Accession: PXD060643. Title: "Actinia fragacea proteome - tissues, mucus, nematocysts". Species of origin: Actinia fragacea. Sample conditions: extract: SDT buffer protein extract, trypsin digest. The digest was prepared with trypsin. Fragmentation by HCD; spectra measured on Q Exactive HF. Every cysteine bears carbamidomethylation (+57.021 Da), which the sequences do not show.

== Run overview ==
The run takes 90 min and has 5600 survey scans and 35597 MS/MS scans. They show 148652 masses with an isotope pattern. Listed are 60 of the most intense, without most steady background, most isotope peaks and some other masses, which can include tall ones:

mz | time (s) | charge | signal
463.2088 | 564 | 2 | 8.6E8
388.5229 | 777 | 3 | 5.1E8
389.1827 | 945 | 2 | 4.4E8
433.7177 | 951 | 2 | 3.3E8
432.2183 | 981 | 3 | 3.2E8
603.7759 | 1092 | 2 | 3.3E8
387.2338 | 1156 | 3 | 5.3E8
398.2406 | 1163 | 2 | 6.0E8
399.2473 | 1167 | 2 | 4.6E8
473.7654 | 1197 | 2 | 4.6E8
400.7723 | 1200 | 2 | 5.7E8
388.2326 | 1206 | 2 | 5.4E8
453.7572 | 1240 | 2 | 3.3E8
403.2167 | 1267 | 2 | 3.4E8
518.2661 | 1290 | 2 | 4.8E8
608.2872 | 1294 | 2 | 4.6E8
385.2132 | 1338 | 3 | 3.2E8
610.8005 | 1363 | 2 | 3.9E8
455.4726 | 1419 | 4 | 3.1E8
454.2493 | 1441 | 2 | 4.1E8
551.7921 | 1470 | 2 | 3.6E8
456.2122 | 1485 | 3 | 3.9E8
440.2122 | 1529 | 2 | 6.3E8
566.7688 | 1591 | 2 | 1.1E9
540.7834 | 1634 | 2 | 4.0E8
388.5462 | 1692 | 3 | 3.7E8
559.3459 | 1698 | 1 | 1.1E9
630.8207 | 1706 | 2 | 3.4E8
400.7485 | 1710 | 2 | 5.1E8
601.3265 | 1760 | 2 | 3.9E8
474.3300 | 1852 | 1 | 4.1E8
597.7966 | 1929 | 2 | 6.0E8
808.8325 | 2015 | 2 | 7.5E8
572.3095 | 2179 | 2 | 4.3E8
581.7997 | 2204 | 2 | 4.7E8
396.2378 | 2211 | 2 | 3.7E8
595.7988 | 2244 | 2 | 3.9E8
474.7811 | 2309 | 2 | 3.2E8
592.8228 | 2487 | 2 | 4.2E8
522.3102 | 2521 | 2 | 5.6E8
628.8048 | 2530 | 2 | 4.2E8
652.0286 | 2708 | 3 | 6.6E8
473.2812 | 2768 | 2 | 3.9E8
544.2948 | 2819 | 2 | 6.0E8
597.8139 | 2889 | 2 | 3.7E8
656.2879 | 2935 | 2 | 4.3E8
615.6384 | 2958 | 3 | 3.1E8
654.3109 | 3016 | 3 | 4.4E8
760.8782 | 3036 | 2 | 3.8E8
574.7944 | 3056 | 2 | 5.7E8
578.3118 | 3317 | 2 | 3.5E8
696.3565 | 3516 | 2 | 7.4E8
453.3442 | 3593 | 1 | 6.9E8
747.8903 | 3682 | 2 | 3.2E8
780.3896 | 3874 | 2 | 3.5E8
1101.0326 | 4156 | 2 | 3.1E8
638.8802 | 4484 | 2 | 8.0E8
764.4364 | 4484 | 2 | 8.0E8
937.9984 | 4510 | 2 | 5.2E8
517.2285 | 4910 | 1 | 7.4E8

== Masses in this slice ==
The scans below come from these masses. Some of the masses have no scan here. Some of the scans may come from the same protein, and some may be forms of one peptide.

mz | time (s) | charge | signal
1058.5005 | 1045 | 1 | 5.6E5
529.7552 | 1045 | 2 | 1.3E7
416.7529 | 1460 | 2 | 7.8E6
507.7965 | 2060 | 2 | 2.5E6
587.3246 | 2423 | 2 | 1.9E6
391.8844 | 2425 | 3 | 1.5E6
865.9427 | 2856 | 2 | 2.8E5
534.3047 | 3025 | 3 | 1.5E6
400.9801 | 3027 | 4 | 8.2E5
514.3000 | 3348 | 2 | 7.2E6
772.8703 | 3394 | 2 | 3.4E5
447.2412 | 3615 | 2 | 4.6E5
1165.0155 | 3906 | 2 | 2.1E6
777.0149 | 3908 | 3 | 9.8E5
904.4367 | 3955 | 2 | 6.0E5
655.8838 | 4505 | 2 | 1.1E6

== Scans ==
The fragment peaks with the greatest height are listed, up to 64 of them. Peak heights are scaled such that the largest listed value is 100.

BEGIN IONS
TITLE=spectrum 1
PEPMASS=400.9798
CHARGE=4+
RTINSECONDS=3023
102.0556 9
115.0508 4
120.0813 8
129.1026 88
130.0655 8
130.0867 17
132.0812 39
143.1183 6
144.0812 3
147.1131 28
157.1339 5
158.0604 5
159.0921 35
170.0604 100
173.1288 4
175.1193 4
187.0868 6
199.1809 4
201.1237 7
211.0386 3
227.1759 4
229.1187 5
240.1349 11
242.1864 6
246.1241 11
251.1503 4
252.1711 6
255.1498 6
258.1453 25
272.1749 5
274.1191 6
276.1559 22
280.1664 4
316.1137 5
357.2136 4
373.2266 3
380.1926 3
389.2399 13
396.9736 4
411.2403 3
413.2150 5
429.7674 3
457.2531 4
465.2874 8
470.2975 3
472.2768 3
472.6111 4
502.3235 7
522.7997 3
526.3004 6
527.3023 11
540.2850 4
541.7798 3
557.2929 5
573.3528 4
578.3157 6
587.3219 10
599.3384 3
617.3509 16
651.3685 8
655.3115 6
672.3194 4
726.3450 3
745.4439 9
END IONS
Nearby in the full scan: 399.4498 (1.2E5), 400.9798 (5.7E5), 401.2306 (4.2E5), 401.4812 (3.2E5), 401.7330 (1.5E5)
Peak identities: 147.1131 y1, 276.1559 y2, 389.2399 y3, 502.3235 y4, 617.3509 y5, 745.4439 y6, 373.2266 y6 2+, 429.7674 y7 2+, 465.2874 y8 2+, 522.7997 y9 2+, 587.3219 y10 2+, 651.3685 y11 2+, 472.2768 y12 3+, 129.1026 y1-H2O, 130.0867 y1-NH3, 258.1453 y2-H2O, 599.3384 y5-H2O, 578.3157 y10-H2O 2+, 411.2403 b3-NH3, 540.2850 b4-NH3, 655.3115 b5-NH3, 726.3450 b6-NH3, 541.7798 b9-NH3 2+, 272.1749 a2, 316.1137 int EDA, 357.2136 int LKD, 470.2975 int LKDL, 102.0556 E immonium, 159.0921 W immonium, 472.6111 y12 3+ iso1
Peptide: WLKEDALKDLIEK
Certainty: almost certain, 99%
Alternatives: n/a
From: Endoplasmin-like (LOC116304863, A0A6P8IX34, Actinia tenebrosa)

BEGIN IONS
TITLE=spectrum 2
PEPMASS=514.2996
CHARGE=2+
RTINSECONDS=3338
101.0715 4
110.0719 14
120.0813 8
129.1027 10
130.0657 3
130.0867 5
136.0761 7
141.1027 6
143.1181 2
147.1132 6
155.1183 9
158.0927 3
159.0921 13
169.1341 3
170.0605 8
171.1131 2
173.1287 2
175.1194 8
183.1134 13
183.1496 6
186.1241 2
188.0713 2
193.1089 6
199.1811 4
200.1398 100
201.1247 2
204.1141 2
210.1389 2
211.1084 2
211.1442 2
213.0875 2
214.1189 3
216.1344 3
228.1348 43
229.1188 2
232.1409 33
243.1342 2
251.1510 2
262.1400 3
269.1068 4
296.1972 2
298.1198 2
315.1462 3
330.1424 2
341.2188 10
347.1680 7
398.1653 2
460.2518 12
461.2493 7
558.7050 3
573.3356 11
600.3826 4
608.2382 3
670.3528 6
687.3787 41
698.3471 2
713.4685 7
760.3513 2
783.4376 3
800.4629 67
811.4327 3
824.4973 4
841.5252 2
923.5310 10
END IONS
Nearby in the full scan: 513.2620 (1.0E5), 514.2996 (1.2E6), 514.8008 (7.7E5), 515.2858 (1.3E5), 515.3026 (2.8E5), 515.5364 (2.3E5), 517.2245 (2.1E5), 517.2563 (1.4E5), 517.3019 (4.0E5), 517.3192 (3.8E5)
Peak identities: 147.1132 y1, 460.2518 y4, 573.3356 y5, 687.3787 y6, 800.4629 y7, 228.1348 b2, 341.2188 b3, 129.1027 y1-H2O, 130.0867 y1-NH3, 670.3528 y6-NH3, 783.4376 y7-NH3, 211.1084 b2-NH3, 200.1398 a2, 101.0715 Q immonium
Peptide: VQLNIANQK
Certainty: about even, 60%
Alternatives: something unlisted, about even, 40%

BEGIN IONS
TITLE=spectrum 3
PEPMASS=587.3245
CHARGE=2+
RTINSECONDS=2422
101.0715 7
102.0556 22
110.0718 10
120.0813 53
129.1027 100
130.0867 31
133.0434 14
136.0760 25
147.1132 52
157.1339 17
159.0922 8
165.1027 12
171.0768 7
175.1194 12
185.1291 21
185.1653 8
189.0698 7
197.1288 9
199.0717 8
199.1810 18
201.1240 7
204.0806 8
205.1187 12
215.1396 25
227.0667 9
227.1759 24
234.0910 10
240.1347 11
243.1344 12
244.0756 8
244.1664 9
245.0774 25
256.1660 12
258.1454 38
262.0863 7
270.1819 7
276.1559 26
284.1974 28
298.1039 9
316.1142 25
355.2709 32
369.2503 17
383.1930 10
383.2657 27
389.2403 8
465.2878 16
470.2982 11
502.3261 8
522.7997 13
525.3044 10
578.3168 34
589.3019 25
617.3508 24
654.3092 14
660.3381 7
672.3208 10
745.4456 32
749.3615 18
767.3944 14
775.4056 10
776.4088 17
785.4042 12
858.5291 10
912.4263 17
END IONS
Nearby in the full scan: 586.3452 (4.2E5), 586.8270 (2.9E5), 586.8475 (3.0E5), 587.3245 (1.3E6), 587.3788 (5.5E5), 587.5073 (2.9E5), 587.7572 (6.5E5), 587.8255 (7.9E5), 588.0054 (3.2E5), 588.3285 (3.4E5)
Relative to scan 1, the neutral mass is about 427.26 Da lighter. The peaks in common include that scan's y1, y2, y3, y4, y5, y6, y8 2+ and y9 2+.
Peak identities: 147.1132 y1, 276.1559 y2, 389.2403 y3, 502.3261 y4, 617.3508 y5, 745.4456 y6, 858.5291 y7, 465.2878 y8 2+, 522.7997 y9 2+, 245.0774 b2, 316.1142 b3, 672.3208 b6, 785.4042 b7, 129.1027 y1-H2O, 130.0867 y1-NH3, 258.1454 y2-H2O, 227.0667 b2-H2O, 298.1039 b3-H2O, 654.3092 b6-H2O, 767.3944 b7-H2O, 102.0556 a1, 578.3168 p-H2O 2+, 470.2982 int LKDL
Peptide: EDALKDLIEK
Certainty: almost certain, 99%
Alternatives: n/a
From: Endoplasmin-like (LOC116304863, A0A6P8IX34, Actinia tenebrosa)

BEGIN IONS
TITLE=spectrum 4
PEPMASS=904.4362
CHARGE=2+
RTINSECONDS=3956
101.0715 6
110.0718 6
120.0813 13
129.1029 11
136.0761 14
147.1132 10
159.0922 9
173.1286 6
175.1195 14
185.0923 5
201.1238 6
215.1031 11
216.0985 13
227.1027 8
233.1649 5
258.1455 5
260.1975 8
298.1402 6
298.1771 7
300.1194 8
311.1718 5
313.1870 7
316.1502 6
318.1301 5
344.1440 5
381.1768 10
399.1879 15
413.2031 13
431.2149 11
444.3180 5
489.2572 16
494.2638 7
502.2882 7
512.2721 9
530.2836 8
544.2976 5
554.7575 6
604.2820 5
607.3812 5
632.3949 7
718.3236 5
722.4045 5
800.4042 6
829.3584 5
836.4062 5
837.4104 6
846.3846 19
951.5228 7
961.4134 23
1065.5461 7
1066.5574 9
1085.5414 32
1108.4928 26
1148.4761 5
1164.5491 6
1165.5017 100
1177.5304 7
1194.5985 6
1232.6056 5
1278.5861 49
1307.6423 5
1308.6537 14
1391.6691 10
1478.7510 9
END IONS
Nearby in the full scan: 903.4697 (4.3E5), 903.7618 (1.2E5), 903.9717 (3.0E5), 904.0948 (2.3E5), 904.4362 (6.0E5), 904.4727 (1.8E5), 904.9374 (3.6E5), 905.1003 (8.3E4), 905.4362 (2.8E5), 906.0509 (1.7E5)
Peak identities: 175.1195 y1, 489.2572 y3, 604.2820 y4, 718.3236 y5, 846.3846 y6, 961.4134 y7, 1165.5017 y9, 1278.5861 y10, 1391.6691 y11, 215.1031 b2, 316.1502 b3, 530.2836 b5, 829.3584 y6-NH3, 1148.4761 y9-NH3, 298.1402 b3-H2O, 399.1879 b4-H2O, 512.2721 b5-H2O, 502.2882 a5, 300.1194 int DTT-H2O, 318.1301 int DTT, 431.2149 int DTTL, 101.0715 Q immonium, 120.0813 F immonium, 159.0922 W immonium
Peptide: VDTTLLGFDQNDWQR
Certainty: almost certain, 99%
Alternatives: n/a
From: Ankyrin repeat domain-containing protein 13D-like (LOC116297790, A0A6P8IB23, Actinia tenebrosa)
Likely interfering peptide: GASLGLNQDDIDYAILK, 2+, precursor 903.47. Ions: 147.1132 y1, 216.0985 b3, 260.1975 y2, 444.3180 y4, 607.3812 y5, 722.4045 y6, 1065.5461 y9, 1307.6423 y11

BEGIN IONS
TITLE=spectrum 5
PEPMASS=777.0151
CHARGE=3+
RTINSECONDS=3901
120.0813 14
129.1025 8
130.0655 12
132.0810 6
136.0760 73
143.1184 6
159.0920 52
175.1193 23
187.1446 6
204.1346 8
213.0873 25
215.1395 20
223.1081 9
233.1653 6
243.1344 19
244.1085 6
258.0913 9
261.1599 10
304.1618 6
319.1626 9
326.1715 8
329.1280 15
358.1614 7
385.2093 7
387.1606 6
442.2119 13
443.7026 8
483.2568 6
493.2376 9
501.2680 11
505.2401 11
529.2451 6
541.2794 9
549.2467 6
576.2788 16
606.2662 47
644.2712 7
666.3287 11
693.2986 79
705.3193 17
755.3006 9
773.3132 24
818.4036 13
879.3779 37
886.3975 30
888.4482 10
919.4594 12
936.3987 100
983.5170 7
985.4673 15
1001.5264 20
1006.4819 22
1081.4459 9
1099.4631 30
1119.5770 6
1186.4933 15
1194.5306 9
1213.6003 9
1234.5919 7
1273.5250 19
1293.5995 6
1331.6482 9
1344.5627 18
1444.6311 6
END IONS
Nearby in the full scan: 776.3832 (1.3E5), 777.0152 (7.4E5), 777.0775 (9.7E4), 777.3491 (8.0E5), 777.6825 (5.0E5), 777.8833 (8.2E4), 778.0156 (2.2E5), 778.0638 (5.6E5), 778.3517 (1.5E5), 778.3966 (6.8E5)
Peak identities: 175.1193 y1, 304.1618 y2, 549.2467 y4, 606.2662 y5, 693.2986 y6, 879.3779 y7, 936.3987 y8, 1099.4631 y9, 1186.4933 y10, 1273.5250 y11, 1344.5627 y12, 243.1344 b2, 358.1614 b3, 773.3132 b7, 886.3975 b8, 985.4673 b9, 1081.4459 y9-H2O, 755.3006 b7-H2O, 215.1395 a2, 244.1085 int GW, 258.0913 int PC, 329.1280 int PCA, 442.2119 int PCAL, 541.2794 int PCALV, 136.0760 Y immonium, 159.0920 W immonium
Peptide: LEDSPCALVASSYGWSGNMER
Certainty: almost certain, 99%
Alternatives: n/a
From: Endoplasmin-like (LOC116304863, A0A6P8IX34, Actinia tenebrosa)

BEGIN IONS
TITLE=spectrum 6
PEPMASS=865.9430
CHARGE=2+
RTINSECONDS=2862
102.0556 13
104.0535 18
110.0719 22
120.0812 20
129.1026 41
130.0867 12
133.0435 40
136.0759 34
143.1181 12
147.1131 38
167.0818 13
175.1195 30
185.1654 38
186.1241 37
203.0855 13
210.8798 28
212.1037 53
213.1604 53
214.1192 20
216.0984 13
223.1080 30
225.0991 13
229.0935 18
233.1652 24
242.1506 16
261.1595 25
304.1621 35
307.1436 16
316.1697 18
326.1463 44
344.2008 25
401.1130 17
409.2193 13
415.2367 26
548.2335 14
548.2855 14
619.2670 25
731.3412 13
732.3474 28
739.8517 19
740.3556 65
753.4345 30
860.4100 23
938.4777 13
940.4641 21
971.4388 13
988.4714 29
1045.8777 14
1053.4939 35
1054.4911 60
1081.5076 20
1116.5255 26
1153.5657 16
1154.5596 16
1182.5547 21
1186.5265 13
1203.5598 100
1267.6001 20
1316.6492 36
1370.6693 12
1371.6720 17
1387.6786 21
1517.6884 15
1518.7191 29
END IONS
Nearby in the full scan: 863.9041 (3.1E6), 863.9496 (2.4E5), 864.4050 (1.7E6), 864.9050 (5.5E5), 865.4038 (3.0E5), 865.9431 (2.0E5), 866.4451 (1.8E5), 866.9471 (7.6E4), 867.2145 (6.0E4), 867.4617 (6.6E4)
Peak identities: 175.1195 y1, 304.1621 y2, 548.2335 y4, 619.2670 y5, 732.3474 y6, 860.4100 y7, 988.4714 y8, 1116.5255 y9, 1203.5598 y10, 1316.6492 y11, 1387.6786 y12, 1518.7191 y13, 213.1604 b2, 344.2008 b3, 415.2367 b4, 971.4388 y8-NH3, 1186.5265 y10-NH3, 1370.6693 y12-NH3, 185.1654 a2, 316.1697 int MAL, 102.0556 E immonium, 104.0535 M immonium, 1371.6720 y12-NH3 iso1
Peptide: LVMALSQQQLAEDER
Certainty: almost certain, 99%
Alternatives: n/a
From: Ankyrin repeat domain-containing protein 13D-like (LOC116297790, A0A6P8IB23, Actinia tenebrosa)

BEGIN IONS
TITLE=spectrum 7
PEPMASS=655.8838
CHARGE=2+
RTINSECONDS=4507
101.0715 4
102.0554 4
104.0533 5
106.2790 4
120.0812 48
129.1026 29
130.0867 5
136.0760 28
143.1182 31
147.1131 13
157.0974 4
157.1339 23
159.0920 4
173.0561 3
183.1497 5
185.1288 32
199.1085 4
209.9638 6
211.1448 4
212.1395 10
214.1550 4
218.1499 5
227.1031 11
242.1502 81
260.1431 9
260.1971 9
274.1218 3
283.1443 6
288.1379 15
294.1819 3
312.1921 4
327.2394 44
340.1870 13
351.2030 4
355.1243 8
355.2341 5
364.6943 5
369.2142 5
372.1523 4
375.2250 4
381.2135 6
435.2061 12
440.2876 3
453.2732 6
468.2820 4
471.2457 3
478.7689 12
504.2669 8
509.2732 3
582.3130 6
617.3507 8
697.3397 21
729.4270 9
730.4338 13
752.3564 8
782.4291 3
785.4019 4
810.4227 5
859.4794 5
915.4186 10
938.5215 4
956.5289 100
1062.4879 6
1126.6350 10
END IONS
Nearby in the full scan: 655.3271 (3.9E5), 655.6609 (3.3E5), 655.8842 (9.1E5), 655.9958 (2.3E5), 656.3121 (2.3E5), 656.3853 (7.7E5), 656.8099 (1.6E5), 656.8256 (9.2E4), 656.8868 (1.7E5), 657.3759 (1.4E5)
Peak identities: 147.1131 y1, 260.1971 y2, 375.2250 y3, 504.2669 y4, 617.3507 y5, 730.4338 y6, 859.4794 y7, 956.5289 y8, 478.7689 y8 2+, 1126.6350 y10, 185.1288 b2, 242.1502 b3, 355.2341 b4, 129.1026 y1-H2O, 130.0867 y1-NH3, 938.5215 y8-H2O, 157.1339 a2, 214.1550 a3, 327.2394 a4, 183.1497 int IP-CO, 199.1085 int PE-CO, 211.1448 int IP, 227.1031 int PE, 340.1870 int IPE, 453.2732 int IPEL, 471.2457 int LLED, 582.3130 int PELLE, 697.3397 int PELLED, 102.0554 E immonium
Peptide: LAGIPELLEDLK
Certainty: almost certain, 99%
Alternatives: n/a
From: Ankyrin repeat domain-containing protein 13D-like (LOC116297790, A0A6P8IB23, Actinia tenebrosa)

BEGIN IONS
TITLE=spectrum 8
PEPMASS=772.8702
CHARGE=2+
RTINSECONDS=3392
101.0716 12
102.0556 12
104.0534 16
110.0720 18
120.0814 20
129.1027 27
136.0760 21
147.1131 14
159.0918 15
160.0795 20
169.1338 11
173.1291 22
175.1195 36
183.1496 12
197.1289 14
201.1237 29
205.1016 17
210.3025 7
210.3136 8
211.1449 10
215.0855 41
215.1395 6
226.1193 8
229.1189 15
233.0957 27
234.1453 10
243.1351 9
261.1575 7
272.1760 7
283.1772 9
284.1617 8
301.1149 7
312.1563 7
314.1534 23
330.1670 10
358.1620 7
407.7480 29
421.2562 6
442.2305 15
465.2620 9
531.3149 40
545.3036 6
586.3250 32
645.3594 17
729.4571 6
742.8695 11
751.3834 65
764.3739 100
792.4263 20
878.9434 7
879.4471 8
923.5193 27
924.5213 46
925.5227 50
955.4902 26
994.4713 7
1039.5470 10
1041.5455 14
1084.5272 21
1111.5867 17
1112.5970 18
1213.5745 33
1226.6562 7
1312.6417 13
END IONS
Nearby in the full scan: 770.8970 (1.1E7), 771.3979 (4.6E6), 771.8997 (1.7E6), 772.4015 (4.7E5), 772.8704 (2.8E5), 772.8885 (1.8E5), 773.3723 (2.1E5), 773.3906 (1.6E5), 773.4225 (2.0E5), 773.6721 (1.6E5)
Peak identities: 147.1131 y1, 234.1453 y2, 531.3149 y5, 645.3594 y6, 792.4263 y7, 955.4902 y8, 1084.5272 y9, 1213.5745 y10, 1312.6417 y11, 233.0957 b2, 129.1027 y1-H2O, 215.0855 b2-H2O, 314.1534 b3-H2O, 205.1016 a2, 312.1563 int TVE-H2O, 330.1670 int TVE, 358.1620 int VEE, 102.0556 E immonium, 104.0534 M immonium, 120.0814 F immonium, 136.0760 Y immonium
Peptide: MTVEEYFNPSLSK
Certainty: almost certain, 99%
Alternatives: n/a
From: Ankyrin repeat domain-containing protein 13D-like (LOC116297790, A0A6P8IB23, Actinia tenebrosa)

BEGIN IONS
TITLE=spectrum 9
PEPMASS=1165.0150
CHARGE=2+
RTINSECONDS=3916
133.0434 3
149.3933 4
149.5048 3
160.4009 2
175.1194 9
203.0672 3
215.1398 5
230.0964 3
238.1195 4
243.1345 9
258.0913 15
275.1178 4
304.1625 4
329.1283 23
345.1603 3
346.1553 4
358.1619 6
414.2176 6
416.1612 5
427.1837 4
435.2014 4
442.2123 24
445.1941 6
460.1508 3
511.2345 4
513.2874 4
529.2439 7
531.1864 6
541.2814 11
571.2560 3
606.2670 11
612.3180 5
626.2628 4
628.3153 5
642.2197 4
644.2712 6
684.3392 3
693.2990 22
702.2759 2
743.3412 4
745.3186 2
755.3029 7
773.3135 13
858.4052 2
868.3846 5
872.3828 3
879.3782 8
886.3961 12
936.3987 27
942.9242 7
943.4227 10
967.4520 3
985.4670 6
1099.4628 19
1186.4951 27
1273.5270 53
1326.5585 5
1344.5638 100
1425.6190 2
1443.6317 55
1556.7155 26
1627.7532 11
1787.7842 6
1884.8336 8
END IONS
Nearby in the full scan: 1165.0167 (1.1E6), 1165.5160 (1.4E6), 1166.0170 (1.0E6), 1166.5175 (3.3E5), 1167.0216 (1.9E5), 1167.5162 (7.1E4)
The same neutral mass as scan 5, in a different charge state and at about the same time. Recurring here: that scan's y5, y6, y7, y8, y9, y10, y11 and y12.
Peak identities: 175.1194 y1, 304.1625 y2, 435.2014 y3, 606.2670 y5, 693.2990 y6, 879.3782 y7, 936.3987 y8, 1099.4628 y9, 1186.4951 y10, 1273.5270 y11, 1344.5638 y12, 1443.6317 y13, 1556.7155 y14, 1627.7532 y15, 1787.7842 y16, 1884.8336 y17, 942.9242 y17 2+, 243.1345 b2, 358.1619 b3, 445.1941 b4, 702.2759 b6, 773.3135 b7, 886.3961 b8, 985.4670 b9, 1326.5585 y12-H2O, 1425.6190 y13-H2O, 427.1837 b4-H2O, 755.3029 b7-H2O, 868.3846 b8-H2O, 967.4520 b9-H2O, 215.1398 a2, 745.3186 a7, 858.4052 a8, 203.0672 int DS, 230.0964 int PC-CO, 258.0913 int PC, 329.1283 int PCA, 345.1603 int CAL, 416.1612 int SPCA, 442.2123 int PCAL, 460.1508 int DSPC, 541.2814 int PCALV, 612.3180 int PCALVA, 133.0434 C(cam) immonium, 943.4227 y17 2+ iso1
Peptide: LEDSPCALVASSYGWSGNMER
Certainty: almost certain, 99%
Alternatives: n/a
From: Endoplasmin-like (LOC116304863, A0A6P8IX34, Actinia tenebrosa)

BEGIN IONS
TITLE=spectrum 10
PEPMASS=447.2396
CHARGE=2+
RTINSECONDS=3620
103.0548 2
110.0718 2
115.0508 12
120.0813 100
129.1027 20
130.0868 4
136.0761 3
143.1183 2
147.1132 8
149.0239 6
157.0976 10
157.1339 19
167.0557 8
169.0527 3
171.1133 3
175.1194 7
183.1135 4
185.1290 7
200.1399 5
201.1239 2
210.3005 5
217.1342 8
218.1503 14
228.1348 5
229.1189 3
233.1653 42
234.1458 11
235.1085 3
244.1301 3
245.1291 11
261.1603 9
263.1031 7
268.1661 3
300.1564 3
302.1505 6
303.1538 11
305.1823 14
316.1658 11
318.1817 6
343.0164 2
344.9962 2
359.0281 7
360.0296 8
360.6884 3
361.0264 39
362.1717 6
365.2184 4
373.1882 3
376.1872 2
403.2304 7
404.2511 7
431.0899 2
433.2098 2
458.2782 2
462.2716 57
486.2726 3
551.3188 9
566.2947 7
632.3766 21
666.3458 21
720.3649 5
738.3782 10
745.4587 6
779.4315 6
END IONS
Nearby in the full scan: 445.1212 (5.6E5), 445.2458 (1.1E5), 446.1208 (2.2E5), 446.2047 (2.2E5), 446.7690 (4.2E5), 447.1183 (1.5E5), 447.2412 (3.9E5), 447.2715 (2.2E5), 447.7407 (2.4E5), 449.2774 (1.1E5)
Peak identities: 147.1132 y1, 234.1458 y2, 305.1823 y3, 404.2511 y4, 666.3458 y6, 779.4315 y7, 228.1348 b2, 129.1027 y1-H2O, 130.0868 y1-NH3, 200.1399 a2, 362.1717 int FDV, 376.1872 int IFD, 433.2098 int FDVA, 120.0813 F immonium
Peptide: NIFDVASK
Certainty: almost certain, 98%
Alternatives: n/a
From: 2-5A-dependent ribonuclease-like (LOC116308413, A0A6P8J4V8, Actinia tenebrosa)
Likely interfering peptide: FLGIPFAK, 2+, precursor 446.77. Ions: 218.1503 y2, 261.1603 b2, 318.1817 b3, 365.2184 y3, 462.2716 y4, 632.3766 y6, 745.4587 y7

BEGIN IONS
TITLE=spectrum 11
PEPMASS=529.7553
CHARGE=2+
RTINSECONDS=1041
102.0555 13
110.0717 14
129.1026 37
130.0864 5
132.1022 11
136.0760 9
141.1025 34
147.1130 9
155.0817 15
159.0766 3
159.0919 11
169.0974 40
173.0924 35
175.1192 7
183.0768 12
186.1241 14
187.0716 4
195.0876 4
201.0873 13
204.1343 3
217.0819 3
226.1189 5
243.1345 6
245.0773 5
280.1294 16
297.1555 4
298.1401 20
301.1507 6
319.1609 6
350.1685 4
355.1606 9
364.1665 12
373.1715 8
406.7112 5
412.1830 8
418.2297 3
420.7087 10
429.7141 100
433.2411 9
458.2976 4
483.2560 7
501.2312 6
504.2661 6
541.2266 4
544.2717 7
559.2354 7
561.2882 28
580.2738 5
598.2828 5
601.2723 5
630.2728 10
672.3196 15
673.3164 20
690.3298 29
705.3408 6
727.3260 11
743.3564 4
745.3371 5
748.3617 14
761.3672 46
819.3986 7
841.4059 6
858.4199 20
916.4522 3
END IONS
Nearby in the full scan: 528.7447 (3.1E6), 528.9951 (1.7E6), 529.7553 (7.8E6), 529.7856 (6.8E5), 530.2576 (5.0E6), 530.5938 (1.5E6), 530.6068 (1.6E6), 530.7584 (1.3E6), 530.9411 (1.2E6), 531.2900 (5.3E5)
Peak identities: 132.1022 y1, 504.2661 y4, 561.2882 y5, 690.3298 y6, 761.3672 y7, 858.4199 y8, 429.7141 y8 2+, 201.0873 b2, 298.1401 b3, 243.1345 y2-H2O, 672.3196 y6-H2O, 743.3564 y7-H2O, 420.7087 y8-H2O 2+, 183.0768 b2-H2O, 280.1294 b3-H2O, 102.0555 a1, 173.0924 a2, 141.1025 int AP-CO, 159.0766 int EG-CO, 169.0974 int AP, 186.1241 int GK, 187.0716 int EG, 217.0819 int DE-CO, 245.0773 int DE, 301.1507 int GKD, 355.1606 int PAEG, 373.1715 int KDE, 483.2560 int PAEGK, 598.2828 int PAEGKD
Peptide: EAPAEGKDEL
Certainty: almost certain, 99%
Alternatives: n/a
From: Endoplasmin-like (LOC116304863, A0A6P8IX34, Actinia tenebrosa)

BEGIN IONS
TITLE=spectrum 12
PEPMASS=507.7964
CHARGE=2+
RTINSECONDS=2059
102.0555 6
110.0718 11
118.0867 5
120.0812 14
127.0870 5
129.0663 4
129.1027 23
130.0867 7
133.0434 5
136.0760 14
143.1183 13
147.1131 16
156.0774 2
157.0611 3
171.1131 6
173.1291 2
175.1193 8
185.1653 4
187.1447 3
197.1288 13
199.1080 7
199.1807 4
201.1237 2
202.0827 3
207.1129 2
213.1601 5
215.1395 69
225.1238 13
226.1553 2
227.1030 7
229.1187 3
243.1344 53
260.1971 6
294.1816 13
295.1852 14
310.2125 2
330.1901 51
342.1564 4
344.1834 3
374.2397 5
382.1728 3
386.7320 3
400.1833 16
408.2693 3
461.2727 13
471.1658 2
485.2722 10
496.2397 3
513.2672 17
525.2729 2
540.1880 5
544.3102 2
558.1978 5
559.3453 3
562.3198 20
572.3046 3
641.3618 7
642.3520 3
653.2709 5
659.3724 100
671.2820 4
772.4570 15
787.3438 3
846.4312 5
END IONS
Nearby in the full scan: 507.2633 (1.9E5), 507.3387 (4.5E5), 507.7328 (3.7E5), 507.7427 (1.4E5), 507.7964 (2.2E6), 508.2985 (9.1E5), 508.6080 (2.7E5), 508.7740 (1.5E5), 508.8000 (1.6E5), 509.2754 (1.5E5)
Peak identities: 147.1131 y1, 260.1971 y2, 374.2397 y3, 461.2727 y4, 562.3198 y5, 659.3724 y6, 330.1901 y6 2+, 772.4570 y7, 386.7320 y7 2+, 243.1344 b2, 129.1027 y1-H2O, 130.0867 y1-NH3, 544.3102 y5-H2O, 642.3520 y6-NH3, 225.1238 b2-H2O, 102.0555 a1, 215.1395 a2, 171.1131 int PT-CO, 199.1080 int PT, 202.0827 int SN, 400.1833 int PTSN, 513.2672 int PTSNI
Peptide: ELLPTSNIK
Certainty: almost certain, 99%
Alternatives: n/a
From: Phosphotransferase (LOC116303537, A0A6P8IPZ0, Actinia tenebrosa)

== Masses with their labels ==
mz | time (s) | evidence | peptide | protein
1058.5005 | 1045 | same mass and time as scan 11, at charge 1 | EAPAEGKDEL | Endoplasmin-like (A0A6P8IX34)
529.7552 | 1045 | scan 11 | EAPAEGKDEL | Endoplasmin-like (A0A6P8IX34)
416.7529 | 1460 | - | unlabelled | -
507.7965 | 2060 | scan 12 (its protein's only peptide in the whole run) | ELLPTSNIK | Phosphotransferase (A0A6P8IPZ0) (rests on one peptide)
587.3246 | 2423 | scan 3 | EDALKDLIEK | Endoplasmin-like (A0A6P8IX34)
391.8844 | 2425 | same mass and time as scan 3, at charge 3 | EDALKDLIEK | Endoplasmin-like (A0A6P8IX34)
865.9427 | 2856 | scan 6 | LVMALSQQQLAEDER | Ankyrin repeat domain-containing protein 13D-like (A0A6P8IB23)
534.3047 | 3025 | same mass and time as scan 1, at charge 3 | WLKEDALKDLIEK | Endoplasmin-like (A0A6P8IX34)
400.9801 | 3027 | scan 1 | WLKEDALKDLIEK | Endoplasmin-like (A0A6P8IX34)
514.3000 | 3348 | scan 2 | VQLNIANQK (uncertain) | -
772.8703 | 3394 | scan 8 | MTVEEYFNPSLSK | Ankyrin repeat domain-containing protein 13D-like (A0A6P8IB23)
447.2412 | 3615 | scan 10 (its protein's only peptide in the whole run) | NIFDVASK | 2-5A-dependent ribonuclease-like (A0A6P8J4V8) (rests on one peptide)
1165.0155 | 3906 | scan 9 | LEDSPCALVASSYGWSGNMER | Endoplasmin-like (A0A6P8IX34)
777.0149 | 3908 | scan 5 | LEDSPCALVASSYGWSGNMER | Endoplasmin-like (A0A6P8IX34)
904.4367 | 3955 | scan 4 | VDTTLLGFDQNDWQR | Ankyrin repeat domain-containing protein 13D-like (A0A6P8IB23)
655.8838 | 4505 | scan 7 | LAGIPELLEDLK | Ankyrin repeat domain-containing protein 13D-like (A0A6P8IB23)

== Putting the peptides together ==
- Scans 1, 3, 5, 9 and 11: 4 peptides of Endoplasmin-like (LOC116304863, A0A6P8IX34, Actinia tenebrosa). These scans cover residues 658-670, 677-697 and 850-859 of its 859 residues.
- Scans 4, 6, 7 and 8: 4 peptides of Ankyrin repeat domain-containing protein 13D-like (LOC116297790, A0A6P8IB23, Actinia tenebrosa). These scans cover residues 122-133, 173-187, 353-365 and 600-614 of its 634 residues.